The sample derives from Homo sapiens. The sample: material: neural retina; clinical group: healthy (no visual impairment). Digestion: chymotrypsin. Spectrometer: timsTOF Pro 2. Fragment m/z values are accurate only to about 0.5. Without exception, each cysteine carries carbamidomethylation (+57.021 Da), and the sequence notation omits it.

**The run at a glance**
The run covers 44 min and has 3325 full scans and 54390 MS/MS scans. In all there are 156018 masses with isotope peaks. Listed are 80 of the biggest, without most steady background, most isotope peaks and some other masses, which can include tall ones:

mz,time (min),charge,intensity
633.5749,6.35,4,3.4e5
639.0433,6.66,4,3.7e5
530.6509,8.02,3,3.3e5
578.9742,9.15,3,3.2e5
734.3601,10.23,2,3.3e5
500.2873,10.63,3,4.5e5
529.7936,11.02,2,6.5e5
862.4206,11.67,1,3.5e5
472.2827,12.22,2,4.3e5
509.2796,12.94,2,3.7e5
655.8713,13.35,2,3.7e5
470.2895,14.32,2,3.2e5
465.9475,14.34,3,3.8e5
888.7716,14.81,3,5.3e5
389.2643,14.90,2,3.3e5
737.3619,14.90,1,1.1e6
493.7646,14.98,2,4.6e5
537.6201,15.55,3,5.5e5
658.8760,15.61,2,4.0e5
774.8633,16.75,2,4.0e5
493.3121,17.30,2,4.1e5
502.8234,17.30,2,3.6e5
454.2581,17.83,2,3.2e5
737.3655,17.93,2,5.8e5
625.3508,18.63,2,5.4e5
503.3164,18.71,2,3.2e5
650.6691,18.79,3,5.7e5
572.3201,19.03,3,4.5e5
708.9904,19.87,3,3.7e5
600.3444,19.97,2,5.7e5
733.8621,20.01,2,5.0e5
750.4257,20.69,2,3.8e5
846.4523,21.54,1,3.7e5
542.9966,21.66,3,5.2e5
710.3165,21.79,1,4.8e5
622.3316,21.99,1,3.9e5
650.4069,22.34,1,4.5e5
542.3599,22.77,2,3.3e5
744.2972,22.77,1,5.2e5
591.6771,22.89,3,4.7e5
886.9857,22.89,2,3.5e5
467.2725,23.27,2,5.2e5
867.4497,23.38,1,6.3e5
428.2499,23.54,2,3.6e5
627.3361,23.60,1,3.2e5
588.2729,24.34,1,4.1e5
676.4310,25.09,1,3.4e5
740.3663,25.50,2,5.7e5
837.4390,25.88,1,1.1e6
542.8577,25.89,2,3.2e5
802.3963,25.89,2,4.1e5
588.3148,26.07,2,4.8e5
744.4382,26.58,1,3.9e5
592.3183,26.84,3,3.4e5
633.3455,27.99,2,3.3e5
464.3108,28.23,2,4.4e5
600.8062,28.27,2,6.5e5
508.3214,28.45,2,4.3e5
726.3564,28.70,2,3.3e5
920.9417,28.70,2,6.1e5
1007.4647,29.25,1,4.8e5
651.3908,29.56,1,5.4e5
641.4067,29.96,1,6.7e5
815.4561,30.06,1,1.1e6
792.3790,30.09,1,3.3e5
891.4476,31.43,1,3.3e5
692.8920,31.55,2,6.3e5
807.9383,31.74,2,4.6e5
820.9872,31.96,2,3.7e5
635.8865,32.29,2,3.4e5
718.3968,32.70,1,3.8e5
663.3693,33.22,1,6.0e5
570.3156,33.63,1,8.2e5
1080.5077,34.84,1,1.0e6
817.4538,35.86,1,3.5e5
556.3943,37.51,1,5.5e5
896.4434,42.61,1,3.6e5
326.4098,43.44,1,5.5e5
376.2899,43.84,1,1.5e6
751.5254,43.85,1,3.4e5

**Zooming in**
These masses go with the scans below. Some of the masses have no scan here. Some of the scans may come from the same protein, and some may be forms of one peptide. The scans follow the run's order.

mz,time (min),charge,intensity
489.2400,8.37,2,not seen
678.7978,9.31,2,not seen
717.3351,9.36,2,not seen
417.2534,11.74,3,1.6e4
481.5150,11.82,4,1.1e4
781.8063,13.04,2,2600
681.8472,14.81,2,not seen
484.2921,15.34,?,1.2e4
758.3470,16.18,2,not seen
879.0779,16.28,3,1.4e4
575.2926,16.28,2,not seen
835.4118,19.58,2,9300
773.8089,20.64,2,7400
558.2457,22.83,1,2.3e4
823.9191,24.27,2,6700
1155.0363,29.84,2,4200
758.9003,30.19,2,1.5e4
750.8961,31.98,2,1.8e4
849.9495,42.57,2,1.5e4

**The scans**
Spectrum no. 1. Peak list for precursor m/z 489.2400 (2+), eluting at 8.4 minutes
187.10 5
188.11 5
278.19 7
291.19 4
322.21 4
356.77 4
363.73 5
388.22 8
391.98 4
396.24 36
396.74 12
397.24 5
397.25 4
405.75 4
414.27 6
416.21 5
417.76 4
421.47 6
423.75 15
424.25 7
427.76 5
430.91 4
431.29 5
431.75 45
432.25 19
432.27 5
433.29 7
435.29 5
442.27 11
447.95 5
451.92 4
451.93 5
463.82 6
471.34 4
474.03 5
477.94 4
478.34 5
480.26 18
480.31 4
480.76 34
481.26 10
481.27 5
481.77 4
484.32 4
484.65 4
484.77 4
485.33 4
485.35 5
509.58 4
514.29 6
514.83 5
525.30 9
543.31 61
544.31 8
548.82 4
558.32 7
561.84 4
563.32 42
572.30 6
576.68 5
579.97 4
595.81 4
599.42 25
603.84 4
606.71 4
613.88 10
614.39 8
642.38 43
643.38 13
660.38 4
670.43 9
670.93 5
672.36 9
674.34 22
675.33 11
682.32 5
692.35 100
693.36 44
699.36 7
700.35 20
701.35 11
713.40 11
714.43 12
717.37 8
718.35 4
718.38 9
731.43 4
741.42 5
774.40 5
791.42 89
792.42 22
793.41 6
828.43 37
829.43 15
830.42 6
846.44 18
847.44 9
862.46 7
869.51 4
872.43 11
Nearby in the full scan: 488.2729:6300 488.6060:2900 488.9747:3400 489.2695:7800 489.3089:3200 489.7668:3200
Top hit: DAVEREKM (confidence 99%)
From: A-kinase anchor protein 12 (AKAP12, Q02952)
Peak identities: 187.10 is b2, 278.19 is y2, 396.24 is y6^2+, 431.75 is y7^2+, 480.26 is prec-H2O^2+, 563.32 is y4, 672.36 is a6, 674.34 is y5-H2O, 682.32 is b6-H2O, 692.35 is y5, 693.36 is y5 iso1, 700.35 is b6, 701.35 is b6 iso1, 774.40 is y6-NH3, 791.42 is y6, 792.42 is y6 iso1, 828.43 is b7, 829.43 is b7 iso1, 862.46 is y7

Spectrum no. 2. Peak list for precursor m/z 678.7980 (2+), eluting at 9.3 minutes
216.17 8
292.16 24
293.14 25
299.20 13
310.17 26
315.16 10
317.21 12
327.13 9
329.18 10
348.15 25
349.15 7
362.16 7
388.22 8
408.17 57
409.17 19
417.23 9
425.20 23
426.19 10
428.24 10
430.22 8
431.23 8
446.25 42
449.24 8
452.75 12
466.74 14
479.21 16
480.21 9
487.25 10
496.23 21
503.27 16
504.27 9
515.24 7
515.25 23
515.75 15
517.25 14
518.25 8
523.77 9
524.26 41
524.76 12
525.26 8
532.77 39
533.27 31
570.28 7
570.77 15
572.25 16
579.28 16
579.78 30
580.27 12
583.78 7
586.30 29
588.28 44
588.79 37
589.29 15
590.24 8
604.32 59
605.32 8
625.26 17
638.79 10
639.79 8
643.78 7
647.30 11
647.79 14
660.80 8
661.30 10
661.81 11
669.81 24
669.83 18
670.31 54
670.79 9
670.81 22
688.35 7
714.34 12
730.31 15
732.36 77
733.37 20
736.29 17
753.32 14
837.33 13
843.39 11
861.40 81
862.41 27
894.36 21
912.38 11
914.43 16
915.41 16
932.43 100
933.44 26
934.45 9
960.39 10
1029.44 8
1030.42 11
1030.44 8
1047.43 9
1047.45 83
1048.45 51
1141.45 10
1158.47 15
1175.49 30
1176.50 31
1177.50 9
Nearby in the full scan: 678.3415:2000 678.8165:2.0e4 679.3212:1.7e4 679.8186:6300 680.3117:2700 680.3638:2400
Top hit: SKTEGTQEADQY (confidence 99%)
From: A-kinase anchor protein 12 (AKAP12, Q02952)
Peak identities: 216.17 is b2, 292.16 is y2-H2O, 293.14 is y2-NH3, 299.20 is b3-H2O, 310.17 is y2, 317.21 is b3, 408.17 is y3-NH3, 409.17 is y3-NH3 iso1, 425.20 is y3, 428.24 is b4-H2O, 446.25 is b4, 479.21 is y4-NH3, 496.23 is y4, 503.27 is b5, 524.26 is b10^2+, 586.30 is b6-H2O, 588.28 is b11^2+, 604.32 is b6, 605.32 is b6 iso1, 625.26 is y5, 669.81 is prec-H2O^2+, 714.34 is b7-H2O, 732.36 is b7, 733.37 is b7 iso1, 736.29 is y6-NH3, 753.32 is y6, 837.33 is y7-NH3, 843.39 is b8-H2O, 861.40 is b8, 862.41 is b8 iso1, 894.36 is y8-NH3, 914.43 is b9-H2O, 932.43 is b9, 933.44 is b9 iso1, 1029.44 is b10-H2O, 1030.42 is b10-NH3, 1047.45 is b10, 1048.45 is b10 iso1, 1141.45 is y10, 1158.47 is b11-NH3, 1175.49 is b11

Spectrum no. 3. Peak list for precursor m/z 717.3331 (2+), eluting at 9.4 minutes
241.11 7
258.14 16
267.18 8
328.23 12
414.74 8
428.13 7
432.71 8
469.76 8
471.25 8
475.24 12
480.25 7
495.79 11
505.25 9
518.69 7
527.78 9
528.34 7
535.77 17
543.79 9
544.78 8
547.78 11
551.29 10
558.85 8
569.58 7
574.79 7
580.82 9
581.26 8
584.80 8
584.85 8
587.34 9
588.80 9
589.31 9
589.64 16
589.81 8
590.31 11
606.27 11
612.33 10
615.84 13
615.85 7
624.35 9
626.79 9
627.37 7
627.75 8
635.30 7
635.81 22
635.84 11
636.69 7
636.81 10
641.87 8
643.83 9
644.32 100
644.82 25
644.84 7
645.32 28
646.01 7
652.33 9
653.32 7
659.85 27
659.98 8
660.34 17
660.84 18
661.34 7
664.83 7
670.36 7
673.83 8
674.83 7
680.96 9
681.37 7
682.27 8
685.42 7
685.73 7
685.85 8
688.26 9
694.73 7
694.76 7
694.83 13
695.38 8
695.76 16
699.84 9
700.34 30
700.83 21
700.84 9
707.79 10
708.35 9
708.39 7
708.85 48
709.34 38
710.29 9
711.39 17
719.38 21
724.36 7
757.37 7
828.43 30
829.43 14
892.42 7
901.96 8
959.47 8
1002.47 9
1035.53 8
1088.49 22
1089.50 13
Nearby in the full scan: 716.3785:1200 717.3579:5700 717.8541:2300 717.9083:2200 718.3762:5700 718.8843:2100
Against scan 1, this peptide measures about 456.19 Da heavier. Recurring here: scan 1's b6 and b7. Shifted by that mass, divided by the ion's charge: scan 1's y6^2+ to 624.35 (y10^2+ here), y7^2+ to 659.85 (y11^2+ here).
Top hit: DAVEREKMEAQQ (confidence 99%)
From: A-kinase anchor protein 12 (AKAP12, Q02952)
Peak identities: 258.14 is a3 or y2-NH3, 328.23 is y3-H2O, 475.24 is y4, 574.79 is y9^2+, 606.27 is y5, 624.35 is y10^2+, 644.32 is b11^2+, 659.85 is y11^2+, 682.27 is b6-H2O, 700.34 is b6, 708.35 is prec-H2O^2+, 828.43 is b7, 829.43 is b7 iso1, 959.47 is b8, 1002.47 is y8-NH3, 1088.49 is b9, 1089.50 is b9 iso1

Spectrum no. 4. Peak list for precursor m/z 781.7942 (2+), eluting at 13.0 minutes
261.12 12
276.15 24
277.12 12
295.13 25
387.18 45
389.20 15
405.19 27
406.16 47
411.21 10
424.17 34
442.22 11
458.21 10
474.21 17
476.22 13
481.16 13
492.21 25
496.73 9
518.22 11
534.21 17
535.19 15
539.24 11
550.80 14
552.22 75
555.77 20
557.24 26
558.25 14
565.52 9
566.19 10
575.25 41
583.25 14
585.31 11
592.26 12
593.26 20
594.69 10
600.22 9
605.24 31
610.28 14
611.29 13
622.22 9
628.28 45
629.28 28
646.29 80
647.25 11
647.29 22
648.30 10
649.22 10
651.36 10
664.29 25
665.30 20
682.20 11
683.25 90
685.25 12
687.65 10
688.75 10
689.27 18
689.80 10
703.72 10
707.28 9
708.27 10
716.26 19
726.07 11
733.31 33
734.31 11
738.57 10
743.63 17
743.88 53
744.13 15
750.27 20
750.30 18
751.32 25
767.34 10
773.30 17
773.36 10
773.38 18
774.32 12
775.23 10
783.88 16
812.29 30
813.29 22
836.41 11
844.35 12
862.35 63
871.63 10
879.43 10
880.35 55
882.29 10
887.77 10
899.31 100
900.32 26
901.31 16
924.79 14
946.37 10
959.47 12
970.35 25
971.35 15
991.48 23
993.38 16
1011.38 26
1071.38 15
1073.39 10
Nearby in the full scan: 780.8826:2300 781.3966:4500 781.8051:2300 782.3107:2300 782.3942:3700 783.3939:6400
Top hit: SSTESTASEMQEEM[+15.9949] (confidence 99%)
From: A-kinase anchor protein 12 (AKAP12, Q02952)
Peak identities: 276.15 is b3, 295.13 is y2, 387.18 is b4-H2O, 405.19 is b4, 406.16 is y3-H2O, 424.17 is y3, 474.21 is b5-H2O, 492.21 is b5, 534.21 is y4-H2O, 552.22 is y4, 575.25 is b6-H2O, 593.26 is b6, 646.29 is b7-H2O, 647.25 is b7-H2O iso1, 664.29 is b7, 683.25 is y5, 733.31 is b8-H2O, 734.31 is b8-H2O iso1, 751.32 is b8, 812.29 is y6, 862.35 is b9-H2O, 880.35 is b9, 882.29 is y7-NH3, 899.31 is y7, 900.32 is y7 iso1, 970.35 is y8, 971.35 is y8 iso1, 993.38 is b10-H2O, 1011.38 is b10, 1071.38 is y9

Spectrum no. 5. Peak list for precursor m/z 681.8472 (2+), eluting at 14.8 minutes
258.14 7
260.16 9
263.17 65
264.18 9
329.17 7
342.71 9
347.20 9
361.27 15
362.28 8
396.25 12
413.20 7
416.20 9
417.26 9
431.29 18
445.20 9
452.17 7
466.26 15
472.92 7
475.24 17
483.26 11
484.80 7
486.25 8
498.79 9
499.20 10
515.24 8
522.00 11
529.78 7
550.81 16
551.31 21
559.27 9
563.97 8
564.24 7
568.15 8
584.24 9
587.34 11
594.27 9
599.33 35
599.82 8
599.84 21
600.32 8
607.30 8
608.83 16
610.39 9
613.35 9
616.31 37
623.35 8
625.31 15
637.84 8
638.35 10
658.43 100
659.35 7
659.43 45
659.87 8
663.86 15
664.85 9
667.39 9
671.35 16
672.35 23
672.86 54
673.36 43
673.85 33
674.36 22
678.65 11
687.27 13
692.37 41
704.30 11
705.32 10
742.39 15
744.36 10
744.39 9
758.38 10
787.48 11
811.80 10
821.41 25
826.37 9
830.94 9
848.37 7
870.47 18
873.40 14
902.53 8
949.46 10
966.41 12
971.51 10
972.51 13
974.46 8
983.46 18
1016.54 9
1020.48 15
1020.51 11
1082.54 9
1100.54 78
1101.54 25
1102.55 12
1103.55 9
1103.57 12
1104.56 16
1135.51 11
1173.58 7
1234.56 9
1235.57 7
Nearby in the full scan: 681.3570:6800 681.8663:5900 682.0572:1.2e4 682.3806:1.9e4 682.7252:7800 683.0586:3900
Top hit: KVDAQEAKTEPF (confidence 99%)
From: A-kinase anchor protein 12 (AKAP12, Q02952)
Peak identities: 263.17 is y2, 396.25 is b4-H2O, 475.24 is y4-H2O or y8^2+, 599.33 is b11^2+, 671.35 is b6, 672.86 is prec-H2O^2+, 692.37 is y6, 742.39 is b7, 821.41 is y7, 870.47 is b8, 949.46 is y8, 971.51 is b9, 1020.48 is y9, 1082.54 is b10-H2O, 1100.54 is b10, 1101.54 is b10 iso1, 1135.51 is y10, 1234.56 is y11, 1235.57 is y11 iso1

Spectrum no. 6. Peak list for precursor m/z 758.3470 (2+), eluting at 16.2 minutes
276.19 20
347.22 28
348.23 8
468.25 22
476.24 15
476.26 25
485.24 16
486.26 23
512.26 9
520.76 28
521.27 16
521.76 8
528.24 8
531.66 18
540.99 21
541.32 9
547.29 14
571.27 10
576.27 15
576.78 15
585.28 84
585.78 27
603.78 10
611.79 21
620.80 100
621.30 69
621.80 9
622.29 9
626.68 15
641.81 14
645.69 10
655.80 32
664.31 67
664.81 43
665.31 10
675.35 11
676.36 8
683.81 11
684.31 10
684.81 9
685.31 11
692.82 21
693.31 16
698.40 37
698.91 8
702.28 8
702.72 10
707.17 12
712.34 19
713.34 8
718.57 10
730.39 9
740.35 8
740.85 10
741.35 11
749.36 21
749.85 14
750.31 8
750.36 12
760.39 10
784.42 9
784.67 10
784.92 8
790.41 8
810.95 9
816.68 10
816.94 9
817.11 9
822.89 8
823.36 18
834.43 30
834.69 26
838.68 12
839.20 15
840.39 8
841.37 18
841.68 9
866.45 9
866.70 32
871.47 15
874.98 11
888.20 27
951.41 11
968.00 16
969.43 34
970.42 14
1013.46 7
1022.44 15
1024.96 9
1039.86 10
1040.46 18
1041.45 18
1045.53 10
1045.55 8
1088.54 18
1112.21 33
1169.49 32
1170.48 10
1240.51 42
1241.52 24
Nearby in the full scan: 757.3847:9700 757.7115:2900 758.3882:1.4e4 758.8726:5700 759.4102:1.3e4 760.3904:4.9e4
Top hit: EAERPEEQAEASGL (confidence 99%)
From: A-kinase anchor protein 12 (AKAP12, Q02952)
Peak identities: 276.19 is y3, 347.22 is y4, 468.25 is b4-H2O, 476.26 is y5, 486.26 is b4, 547.29 is y6, 585.28 is b10^2+, 620.80 is b11^2+, 664.31 is b12^2+, 675.35 is y7, 684.31 is a6, 712.34 is b6, 713.34 is b6 iso1, 749.36 is prec-H2O^2+, 823.36 is b7-H2O, 841.37 is b7, 951.41 is b8-H2O, 969.43 is b8, 970.42 is b8 iso1, 1013.46 is y10-NH3, 1022.44 is b9-H2O, 1040.46 is b9, 1169.49 is b10, 1170.48 is b10 iso1, 1240.51 is b11, 1241.52 is b11 iso1

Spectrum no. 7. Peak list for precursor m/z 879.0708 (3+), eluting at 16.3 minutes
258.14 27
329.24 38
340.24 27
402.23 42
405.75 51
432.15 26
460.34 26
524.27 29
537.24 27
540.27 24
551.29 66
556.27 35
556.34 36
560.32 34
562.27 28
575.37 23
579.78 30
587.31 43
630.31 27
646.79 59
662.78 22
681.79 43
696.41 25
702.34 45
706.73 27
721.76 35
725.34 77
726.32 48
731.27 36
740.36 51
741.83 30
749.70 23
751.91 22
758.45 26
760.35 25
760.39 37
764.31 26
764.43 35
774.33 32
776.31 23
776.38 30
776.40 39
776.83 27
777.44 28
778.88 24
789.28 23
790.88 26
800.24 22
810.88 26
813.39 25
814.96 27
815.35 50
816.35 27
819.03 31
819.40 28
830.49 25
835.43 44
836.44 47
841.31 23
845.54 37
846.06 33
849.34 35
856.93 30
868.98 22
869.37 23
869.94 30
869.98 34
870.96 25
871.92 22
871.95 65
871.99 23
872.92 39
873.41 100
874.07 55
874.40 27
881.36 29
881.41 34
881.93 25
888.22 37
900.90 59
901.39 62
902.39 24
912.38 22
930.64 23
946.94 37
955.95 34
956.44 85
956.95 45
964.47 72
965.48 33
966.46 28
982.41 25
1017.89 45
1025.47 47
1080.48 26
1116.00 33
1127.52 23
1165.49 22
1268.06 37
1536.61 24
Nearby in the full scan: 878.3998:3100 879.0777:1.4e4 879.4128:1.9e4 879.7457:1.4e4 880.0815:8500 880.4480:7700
Top hit: TASEQAHPQEPAESAHEPRLSAEY (confidence 90%)
From: A-kinase anchor protein 12 (AKAP12, Q02952)
Peak identities: 540.27 is b10^2+, 630.31 is y11^2+, 725.34 is b7, 778.88 is y14^2+, 819.03 is b23^3+, 835.43 is y7, 836.44 is b16^2+, 845.54 is y23^3+, 873.41 is prec-H2O^3+, 901.39 is b17^2+, 956.44 is y17^2+, 964.47 is y8, 965.48 is y8 iso1, 1127.52 is b21^2+, 1268.06 is y23^2+

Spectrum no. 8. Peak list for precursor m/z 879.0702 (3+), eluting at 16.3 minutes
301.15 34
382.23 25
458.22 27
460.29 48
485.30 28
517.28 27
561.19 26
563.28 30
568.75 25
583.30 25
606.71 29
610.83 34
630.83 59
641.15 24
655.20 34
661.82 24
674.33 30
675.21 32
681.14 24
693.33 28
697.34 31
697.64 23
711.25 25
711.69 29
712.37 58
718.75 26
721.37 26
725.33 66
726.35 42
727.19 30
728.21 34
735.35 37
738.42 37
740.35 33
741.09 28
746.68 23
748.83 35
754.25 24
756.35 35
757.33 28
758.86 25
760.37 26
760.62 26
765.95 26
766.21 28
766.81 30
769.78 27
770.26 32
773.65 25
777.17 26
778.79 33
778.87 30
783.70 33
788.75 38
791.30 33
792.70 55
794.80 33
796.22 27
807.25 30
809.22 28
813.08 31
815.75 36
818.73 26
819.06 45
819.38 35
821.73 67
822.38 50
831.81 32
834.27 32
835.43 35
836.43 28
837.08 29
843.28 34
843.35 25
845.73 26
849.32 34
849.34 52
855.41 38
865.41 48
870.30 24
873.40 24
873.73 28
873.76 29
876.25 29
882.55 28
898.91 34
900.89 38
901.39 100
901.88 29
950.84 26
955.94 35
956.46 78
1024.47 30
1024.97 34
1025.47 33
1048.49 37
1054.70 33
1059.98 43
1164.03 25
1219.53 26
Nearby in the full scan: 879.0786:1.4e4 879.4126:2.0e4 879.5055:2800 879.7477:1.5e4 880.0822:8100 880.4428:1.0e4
Same precursor as scan 7 and at about the same time. Recurring here: that scan's b7, b17^2+, y7, y14^2+ and y23^3+.
Top hit: TASEQAHPQEPAESAHEPRLSAEY (confidence 90%)
From: A-kinase anchor protein 12 (AKAP12, Q02952)
Peak identities: 382.23 is y3, 517.28 is b5, 721.37 is y6-NH3 or y13-H2O^2+, 725.33 is b7, 738.42 is y6, 758.86 is b15-H2O^2+, 778.79 is y14^2+, 822.38 is b8, 835.43 is y7, 843.28 is y15^2+, 845.73 is y23^3+, 873.40 is prec-H2O^3+, 901.39 is b17^2+, 955.94 is y17^2+, 1024.97 is y18^2+, 1059.98 is y19^2+

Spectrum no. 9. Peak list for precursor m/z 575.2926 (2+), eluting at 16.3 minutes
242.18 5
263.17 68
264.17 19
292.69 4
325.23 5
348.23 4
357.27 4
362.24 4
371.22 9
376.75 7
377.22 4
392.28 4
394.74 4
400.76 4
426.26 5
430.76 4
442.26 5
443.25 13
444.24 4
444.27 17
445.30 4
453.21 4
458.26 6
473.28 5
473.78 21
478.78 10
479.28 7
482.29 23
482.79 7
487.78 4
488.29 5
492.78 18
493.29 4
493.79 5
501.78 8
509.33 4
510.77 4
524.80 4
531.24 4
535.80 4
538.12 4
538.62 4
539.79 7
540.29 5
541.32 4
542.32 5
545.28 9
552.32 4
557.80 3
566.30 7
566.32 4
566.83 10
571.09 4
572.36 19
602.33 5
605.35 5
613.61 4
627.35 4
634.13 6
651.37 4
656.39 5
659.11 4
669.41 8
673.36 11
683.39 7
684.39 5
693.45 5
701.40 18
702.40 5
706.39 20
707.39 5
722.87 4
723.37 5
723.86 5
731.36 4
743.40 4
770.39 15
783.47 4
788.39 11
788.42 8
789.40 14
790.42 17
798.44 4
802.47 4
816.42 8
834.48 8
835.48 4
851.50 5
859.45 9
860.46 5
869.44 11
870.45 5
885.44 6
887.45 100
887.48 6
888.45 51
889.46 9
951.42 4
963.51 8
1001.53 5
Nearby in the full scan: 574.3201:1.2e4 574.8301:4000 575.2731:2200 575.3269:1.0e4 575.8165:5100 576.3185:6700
Top hit: ADEKTKDVPF (confidence 99%)
From: A-kinase anchor protein 12 (AKAP12, Q02952)
Peak identities: 263.17 is y2, 362.24 is y3, 426.26 is b4-H2O, 444.27 is b4, 445.30 is b4 iso1, 482.29 is y8^2+, 492.78 is b9^2+, 545.28 is b5, 605.35 is y5, 656.39 is b6-NH3, 673.36 is b6, 706.39 is y6, 707.39 is y6 iso1, 770.39 is b7-H2O, 788.39 is b7, 834.48 is y7, 835.48 is y7 iso1, 859.45 is a8, 869.44 is b8-H2O, 887.45 is b8, 963.51 is y8

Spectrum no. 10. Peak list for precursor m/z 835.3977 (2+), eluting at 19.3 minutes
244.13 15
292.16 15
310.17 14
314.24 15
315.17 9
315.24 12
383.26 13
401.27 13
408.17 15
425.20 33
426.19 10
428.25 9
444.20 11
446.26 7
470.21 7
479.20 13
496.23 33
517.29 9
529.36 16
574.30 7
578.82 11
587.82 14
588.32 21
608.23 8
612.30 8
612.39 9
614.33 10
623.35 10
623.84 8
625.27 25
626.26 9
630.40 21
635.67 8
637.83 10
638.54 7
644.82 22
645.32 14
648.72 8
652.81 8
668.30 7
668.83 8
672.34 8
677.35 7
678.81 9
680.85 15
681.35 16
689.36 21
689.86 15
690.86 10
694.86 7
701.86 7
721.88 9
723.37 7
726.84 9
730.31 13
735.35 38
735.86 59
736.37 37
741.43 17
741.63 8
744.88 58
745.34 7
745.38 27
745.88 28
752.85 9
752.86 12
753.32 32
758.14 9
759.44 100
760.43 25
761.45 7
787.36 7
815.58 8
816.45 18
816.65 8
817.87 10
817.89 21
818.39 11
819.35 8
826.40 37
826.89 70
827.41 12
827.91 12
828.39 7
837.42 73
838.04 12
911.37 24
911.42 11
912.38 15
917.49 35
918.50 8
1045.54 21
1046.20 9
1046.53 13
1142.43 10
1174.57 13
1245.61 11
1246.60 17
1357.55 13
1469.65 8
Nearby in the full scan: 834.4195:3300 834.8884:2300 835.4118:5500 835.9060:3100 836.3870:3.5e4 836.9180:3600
Relative to scan 2, the neutral mass is about 313.20 Da heavier. Shared peaks include that scan's y2, y3, y4, y5 and y6. Moved by the same mass: scan 2's b2 to 529.36 (b5 here), b3 to 630.40 (b6 here), b4 to 759.44 (b7 here), b5 to 816.45 (b8 here), b6 to 917.49 (b9 here).
Top hit: SILSKTEGTQEADQY (confidence 99%)
From: A-kinase anchor protein 12 (AKAP12, Q02952)
Peak identities: 292.16 is y2-H2O, 310.17 is y2, 314.24 is b3, 383.26 is b4-H2O, 401.27 is b4, 408.17 is y3-NH3, 425.20 is y3, 426.19 is y3 iso1, 479.20 is y4-NH3, 496.23 is y4, 529.36 is b5, 608.23 is y5-NH3, 612.39 is b6-H2O, 625.27 is y5, 626.26 is y5 iso1, 630.40 is b6, 678.81 is y12^2+, 735.35 is y13^2+ or y6-H2O, 741.43 is b7-H2O, 744.88 is b14^2+, 753.32 is y6, 759.44 is b7, 760.43 is b7 iso1, 816.45 is b8, 826.40 is prec-H2O^2+, 911.37 is y8, 917.49 is b9, 918.50 is b9 iso1, 1045.54 is b10, 1174.57 is b11, 1245.61 is b12, 1469.65 is y13

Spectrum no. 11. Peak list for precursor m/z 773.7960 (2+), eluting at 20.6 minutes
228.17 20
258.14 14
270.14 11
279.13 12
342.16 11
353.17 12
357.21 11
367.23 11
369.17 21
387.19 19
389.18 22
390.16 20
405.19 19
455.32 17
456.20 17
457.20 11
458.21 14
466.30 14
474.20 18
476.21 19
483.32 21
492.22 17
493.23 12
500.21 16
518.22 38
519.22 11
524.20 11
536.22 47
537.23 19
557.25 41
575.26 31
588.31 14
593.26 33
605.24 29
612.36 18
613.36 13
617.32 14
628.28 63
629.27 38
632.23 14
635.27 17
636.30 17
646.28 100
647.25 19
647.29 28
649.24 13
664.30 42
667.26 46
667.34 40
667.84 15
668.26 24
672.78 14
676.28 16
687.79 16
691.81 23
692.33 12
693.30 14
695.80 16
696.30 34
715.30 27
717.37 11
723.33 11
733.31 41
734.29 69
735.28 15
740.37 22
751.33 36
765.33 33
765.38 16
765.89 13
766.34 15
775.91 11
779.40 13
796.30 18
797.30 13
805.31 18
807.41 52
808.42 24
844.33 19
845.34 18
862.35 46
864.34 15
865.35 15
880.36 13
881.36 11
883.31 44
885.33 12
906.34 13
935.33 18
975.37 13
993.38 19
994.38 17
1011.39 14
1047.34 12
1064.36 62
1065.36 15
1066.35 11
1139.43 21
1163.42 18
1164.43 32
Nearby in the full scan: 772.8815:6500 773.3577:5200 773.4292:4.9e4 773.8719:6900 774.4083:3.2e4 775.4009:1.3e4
Relative to scan 4, the neutral mass is about 16.00 Da lighter. Recurring here: scan 4's b4, b5, b6, b7, b8, b9 and b10. Moved by the same mass: scan 4's y2 to 279.13, y4 to 536.22, y5 to 667.26, y6 to 796.30, y7 to 883.31.
Top hit: SSTESTASEMQEEM (confidence 99%)
From: A-kinase anchor protein 12 (AKAP12, Q02952)
Peak identities: 258.14 is b3-H2O, 279.13 is y2, 387.19 is b4-H2O, 405.19 is b4, 474.20 is b5-H2O, 492.22 is b5, 518.22 is y4-H2O, 536.22 is y4, 537.23 is y4 iso1, 575.26 is b6-H2O, 593.26 is b6, 646.28 is b7-H2O, 647.25 is b7-H2O iso1, 649.24 is y5-H2O, 664.30 is b7, 667.26 is y5, 733.31 is b8-H2O, 751.33 is b8, 796.30 is y6, 862.35 is b9-H2O, 865.35 is y7-H2O, 880.36 is b9, 883.31 is y7, 993.38 is b10-H2O, 1011.39 is b10, 1139.43 is b11

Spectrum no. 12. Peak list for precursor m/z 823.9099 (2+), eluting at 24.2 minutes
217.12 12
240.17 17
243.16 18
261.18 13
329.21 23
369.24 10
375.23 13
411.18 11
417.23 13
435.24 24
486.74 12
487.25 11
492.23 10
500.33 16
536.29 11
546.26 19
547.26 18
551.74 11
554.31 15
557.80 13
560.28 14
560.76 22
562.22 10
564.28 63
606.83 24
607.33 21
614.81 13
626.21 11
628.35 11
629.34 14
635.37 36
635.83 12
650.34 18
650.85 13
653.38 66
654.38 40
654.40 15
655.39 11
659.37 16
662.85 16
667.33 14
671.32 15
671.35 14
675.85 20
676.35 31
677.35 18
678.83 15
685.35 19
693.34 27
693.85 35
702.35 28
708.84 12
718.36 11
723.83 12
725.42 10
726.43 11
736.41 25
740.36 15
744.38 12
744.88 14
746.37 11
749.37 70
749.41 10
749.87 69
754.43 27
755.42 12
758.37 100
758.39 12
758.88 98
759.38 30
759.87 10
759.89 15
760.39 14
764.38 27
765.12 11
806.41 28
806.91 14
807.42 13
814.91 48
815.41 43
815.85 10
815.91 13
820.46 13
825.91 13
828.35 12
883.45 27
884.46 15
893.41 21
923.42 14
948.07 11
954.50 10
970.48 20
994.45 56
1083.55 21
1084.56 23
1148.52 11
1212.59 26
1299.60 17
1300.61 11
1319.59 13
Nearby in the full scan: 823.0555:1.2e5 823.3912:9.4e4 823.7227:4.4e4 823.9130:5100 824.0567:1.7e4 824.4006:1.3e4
Top hit: EKAPQVTESIESSEL (confidence 99%)
From: A-kinase anchor protein 12 (AKAP12, Q02952)
Peak identities: 240.17 is b2-H2O, 243.16 is y2-H2O, 261.18 is y2, 329.21 is b3, 417.23 is y4-H2O, 435.24 is y4, 536.29 is b5-H2O, 546.26 is y5-H2O, 554.31 is b5, 564.28 is y5, 635.37 is b6-H2O, 653.38 is b6, 659.37 is y6-H2O, 677.35 is y6, 693.85 is b13^2+, 736.41 is b7-H2O, 746.37 is y7-H2O, 754.43 is b7, 755.42 is b7 iso1, 758.37 is b14^2+, 764.38 is y7, 814.91 is prec-H2O^2+, 883.45 is b8, 884.46 is b8 iso1, 893.41 is y8, 970.48 is b9, 994.45 is y9, 1083.55 is b10, 1212.59 is b11, 1299.60 is b12

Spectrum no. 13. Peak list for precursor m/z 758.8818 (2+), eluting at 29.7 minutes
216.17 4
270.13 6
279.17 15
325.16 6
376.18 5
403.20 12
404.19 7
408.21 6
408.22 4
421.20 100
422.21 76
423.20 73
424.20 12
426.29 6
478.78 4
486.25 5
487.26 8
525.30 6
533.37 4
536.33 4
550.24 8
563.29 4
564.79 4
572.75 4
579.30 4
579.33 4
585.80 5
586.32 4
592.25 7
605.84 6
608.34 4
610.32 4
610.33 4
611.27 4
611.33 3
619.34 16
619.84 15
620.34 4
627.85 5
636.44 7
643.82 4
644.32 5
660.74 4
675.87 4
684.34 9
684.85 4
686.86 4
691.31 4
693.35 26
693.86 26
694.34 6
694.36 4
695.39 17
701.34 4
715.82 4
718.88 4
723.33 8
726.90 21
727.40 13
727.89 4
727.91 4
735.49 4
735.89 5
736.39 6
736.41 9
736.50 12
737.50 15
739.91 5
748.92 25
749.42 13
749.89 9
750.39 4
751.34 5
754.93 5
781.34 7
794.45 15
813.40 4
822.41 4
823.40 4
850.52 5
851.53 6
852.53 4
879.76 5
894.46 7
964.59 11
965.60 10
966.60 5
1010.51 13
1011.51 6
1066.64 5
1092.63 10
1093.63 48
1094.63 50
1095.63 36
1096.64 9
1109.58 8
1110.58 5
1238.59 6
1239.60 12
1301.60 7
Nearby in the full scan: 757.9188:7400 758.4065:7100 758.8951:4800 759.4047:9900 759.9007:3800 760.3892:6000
Top hit: SKPPEGVVSEVEM[+15.9949]L (confidence 90%)
From: A-kinase anchor protein 12 (AKAP12, Q02952)
Peak identities: 216.17 is b2, 279.17 is y2, 408.21 is y3, 579.30 is b6-NH3, 619.84 is b12^2+, 636.44 is y5, 693.35 is b13^2+, 695.39 is b7, 723.33 is y6, 794.45 is b8, 822.41 is y7, 1010.51 is b10, 1011.51 is b10 iso1, 1092.63 is b11-NH3, 1109.58 is b11, 1110.58 is b11 iso1, 1238.59 is b12, 1301.60 is y12

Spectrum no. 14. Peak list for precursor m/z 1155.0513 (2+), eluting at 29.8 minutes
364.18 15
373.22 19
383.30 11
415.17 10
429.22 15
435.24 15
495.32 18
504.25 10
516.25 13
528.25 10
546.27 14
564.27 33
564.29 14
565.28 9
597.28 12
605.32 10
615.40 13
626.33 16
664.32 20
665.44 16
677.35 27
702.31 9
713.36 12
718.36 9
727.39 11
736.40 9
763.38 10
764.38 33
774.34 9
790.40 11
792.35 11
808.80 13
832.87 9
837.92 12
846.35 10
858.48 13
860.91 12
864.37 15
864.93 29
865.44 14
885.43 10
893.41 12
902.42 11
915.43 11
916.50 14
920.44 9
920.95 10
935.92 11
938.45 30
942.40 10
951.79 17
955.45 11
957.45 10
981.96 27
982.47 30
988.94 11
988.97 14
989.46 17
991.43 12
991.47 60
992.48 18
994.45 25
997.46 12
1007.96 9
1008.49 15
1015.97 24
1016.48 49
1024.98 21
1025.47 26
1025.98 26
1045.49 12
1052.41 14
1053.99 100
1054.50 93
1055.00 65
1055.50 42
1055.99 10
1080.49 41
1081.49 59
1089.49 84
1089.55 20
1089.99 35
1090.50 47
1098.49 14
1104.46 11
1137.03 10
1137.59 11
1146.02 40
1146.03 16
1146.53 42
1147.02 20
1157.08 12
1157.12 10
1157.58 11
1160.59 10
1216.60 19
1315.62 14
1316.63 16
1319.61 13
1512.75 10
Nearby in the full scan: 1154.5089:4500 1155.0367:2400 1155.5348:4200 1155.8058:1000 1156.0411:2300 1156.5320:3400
Relative to scan 12, this peptide measures about 662.28 Da heavier. The peaks in common include that scan's y4, y5, y6, y7, y8 and y9. Moved by the same mass, divided by the ion's charge: that scan's b3 to 991.47 (b9 here), b5 to 1216.60 (b11 here), b6 to 1315.62 (b12 here), b14^2+ to 1089.49 (b20^2+ here).
Top hit: TTPESFEKAPQVTESIESSEL (confidence 99%)
From: A-kinase anchor protein 12 (AKAP12, Q02952)
Peak identities: 429.22 is b4, 435.24 is y4, 516.25 is b5, 546.27 is y5-H2O, 564.27 is y5, 677.35 is y6, 764.38 is y7, 774.34 is b7-H2O, 792.35 is b7, 893.41 is y8, 902.42 is b8-H2O, 920.44 is b8, 991.47 is b9, 992.48 is b9 iso1, 994.45 is y9, 1053.99 is y19^2+, 1089.49 is b20^2+, 1146.53 is prec-H2O^2+, 1216.60 is b11, 1315.62 is b12

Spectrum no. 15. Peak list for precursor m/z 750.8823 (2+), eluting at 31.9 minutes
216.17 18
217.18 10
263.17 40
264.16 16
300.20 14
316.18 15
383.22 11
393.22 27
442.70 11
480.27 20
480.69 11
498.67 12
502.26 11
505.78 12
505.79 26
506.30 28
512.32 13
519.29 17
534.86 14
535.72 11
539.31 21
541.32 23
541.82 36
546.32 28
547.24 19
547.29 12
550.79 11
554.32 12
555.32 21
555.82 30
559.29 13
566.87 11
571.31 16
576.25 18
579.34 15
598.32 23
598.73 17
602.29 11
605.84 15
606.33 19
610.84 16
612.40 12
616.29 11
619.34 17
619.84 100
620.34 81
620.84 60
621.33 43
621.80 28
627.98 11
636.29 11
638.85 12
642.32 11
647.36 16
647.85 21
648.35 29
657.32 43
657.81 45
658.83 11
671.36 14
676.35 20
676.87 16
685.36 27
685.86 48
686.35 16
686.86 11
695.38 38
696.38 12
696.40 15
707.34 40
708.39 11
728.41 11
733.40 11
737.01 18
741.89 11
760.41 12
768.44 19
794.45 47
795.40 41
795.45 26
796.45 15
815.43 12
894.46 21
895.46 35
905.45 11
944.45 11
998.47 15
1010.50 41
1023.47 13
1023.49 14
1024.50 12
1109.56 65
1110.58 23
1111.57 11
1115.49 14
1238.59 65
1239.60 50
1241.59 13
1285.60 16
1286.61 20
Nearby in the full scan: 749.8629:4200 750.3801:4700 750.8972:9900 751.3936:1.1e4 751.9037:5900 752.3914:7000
Relative to scan 13, the neutral mass is about 16.00 Da lighter. Recurring here: that scan's b2, b7, b8, b10, b11, b12 and b12^2+. Moved by the same mass: scan 13's y2 to 263.17, y5 to 620.34, y6 to 707.34, y12 to 1285.60.
Top hit: SKPPEGVVSEVEML (confidence 99%)
From: A-kinase anchor protein 12 (AKAP12, Q02952)
Peak identities: 216.17 is b2, 263.17 is y2, 393.22 is b4-NH3, 539.31 is b5, 579.34 is b6-NH3, 602.29 is y5-H2O, 619.84 is b12^2+, 620.34 is y5, 695.38 is b7, 696.38 is b7 iso1, 707.34 is y6, 708.39 is y6 iso1, 741.89 is prec-H2O^2+, 794.45 is b8, 905.45 is y8, 944.45 is y9-H2O, 1010.50 is b10, 1109.56 is b11, 1110.58 is b11 iso1, 1238.59 is b12, 1239.60 is b12 iso1, 1285.60 is y12

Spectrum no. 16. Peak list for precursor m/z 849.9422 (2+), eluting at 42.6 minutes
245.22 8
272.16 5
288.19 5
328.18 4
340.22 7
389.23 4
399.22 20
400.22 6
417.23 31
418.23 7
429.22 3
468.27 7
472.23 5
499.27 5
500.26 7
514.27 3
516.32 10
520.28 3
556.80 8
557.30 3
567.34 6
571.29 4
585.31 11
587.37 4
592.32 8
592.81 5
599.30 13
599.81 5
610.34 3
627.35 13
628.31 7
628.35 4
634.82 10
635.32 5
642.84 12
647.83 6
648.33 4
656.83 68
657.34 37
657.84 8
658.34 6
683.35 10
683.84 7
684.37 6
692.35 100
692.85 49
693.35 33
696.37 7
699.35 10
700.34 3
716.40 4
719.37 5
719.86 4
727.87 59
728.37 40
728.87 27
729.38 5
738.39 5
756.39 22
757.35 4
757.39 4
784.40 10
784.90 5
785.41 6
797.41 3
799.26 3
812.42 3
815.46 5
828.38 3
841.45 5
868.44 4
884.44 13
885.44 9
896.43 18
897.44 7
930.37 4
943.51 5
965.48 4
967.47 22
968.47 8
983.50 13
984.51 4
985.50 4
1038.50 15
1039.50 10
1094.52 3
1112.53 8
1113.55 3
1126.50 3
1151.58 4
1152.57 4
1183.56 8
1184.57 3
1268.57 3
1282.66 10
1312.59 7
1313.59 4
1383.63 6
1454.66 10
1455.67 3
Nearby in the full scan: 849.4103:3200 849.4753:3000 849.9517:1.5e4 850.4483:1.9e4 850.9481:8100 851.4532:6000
Top hit: SVTEPLEQVEAEAALL (confidence 99%)
From: A-kinase anchor protein 12 (AKAP12, Q02952)
Peak identities: 245.22 is y2, 288.19 is b3, 389.23 is a4, 399.22 is b4-H2O, 417.23 is b4, 418.23 is b4 iso1, 514.27 is b5, 516.32 is y5, 587.37 is y6, 599.30 is a6, 627.35 is b6, 699.35 is y7-NH3, 700.34 is y7-NH3 iso1, 716.40 is y7, 728.37 is a7, 738.39 is b7-H2O, 756.39 is b7, 757.35 is b7 iso1, 797.41 is y8-H2O, 815.46 is y8, 884.44 is b8, 885.44 is b8 iso1, 943.51 is y9, 965.48 is b9-H2O, 983.50 is b9, 984.51 is b9 iso1, 1094.52 is b10-H2O, 1112.53 is b10, 1113.55 is b10 iso1, 1183.56 is b11, 1184.57 is b11 iso1, 1282.66 is y12, 1312.59 is b12, 1313.59 is b12 iso1, 1383.63 is b13, 1454.66 is b14, 1455.67 is b14 iso1

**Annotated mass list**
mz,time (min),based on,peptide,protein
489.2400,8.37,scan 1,DAVEREKM,AKAP12
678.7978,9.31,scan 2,SKTEGTQEADQY,AKAP12
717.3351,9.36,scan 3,DAVEREKMEAQQ,AKAP12
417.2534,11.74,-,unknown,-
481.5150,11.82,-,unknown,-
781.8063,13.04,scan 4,SSTESTASEMQEEM[+15.9949],AKAP12
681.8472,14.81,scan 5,KVDAQEAKTEPF,AKAP12
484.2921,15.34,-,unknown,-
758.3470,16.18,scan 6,EAERPEEQAEASGL,AKAP12
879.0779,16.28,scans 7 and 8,TASEQAHPQEPAESAHEPRLSAEY,AKAP12
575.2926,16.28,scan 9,ADEKTKDVPF,AKAP12
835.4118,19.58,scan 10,SILSKTEGTQEADQY,AKAP12
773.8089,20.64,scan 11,SSTESTASEMQEEM,AKAP12
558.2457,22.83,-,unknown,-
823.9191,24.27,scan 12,EKAPQVTESIESSEL,AKAP12
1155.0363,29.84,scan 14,TTPESFEKAPQVTESIESSEL,AKAP12
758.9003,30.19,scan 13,SKPPEGVVSEVEM[+15.9949]L,AKAP12
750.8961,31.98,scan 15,SKPPEGVVSEVEML,AKAP12
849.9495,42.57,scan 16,SVTEPLEQVEAEAALL,AKAP12

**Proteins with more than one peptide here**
- Scans 1, 2, 3, 4, 5, 6, 7, 8, 9, 10, 11, 12, 13, 14, 15 and 16: 13 peptides of A-kinase anchor protein 12 (AKAP12, Q02952). These scans cover residues 351-374, 490-503, 644-657, 853-864, 917-932, 1073-1086, 1095-1106, 1115-1135 and 1256-1280 of its 1782 residues.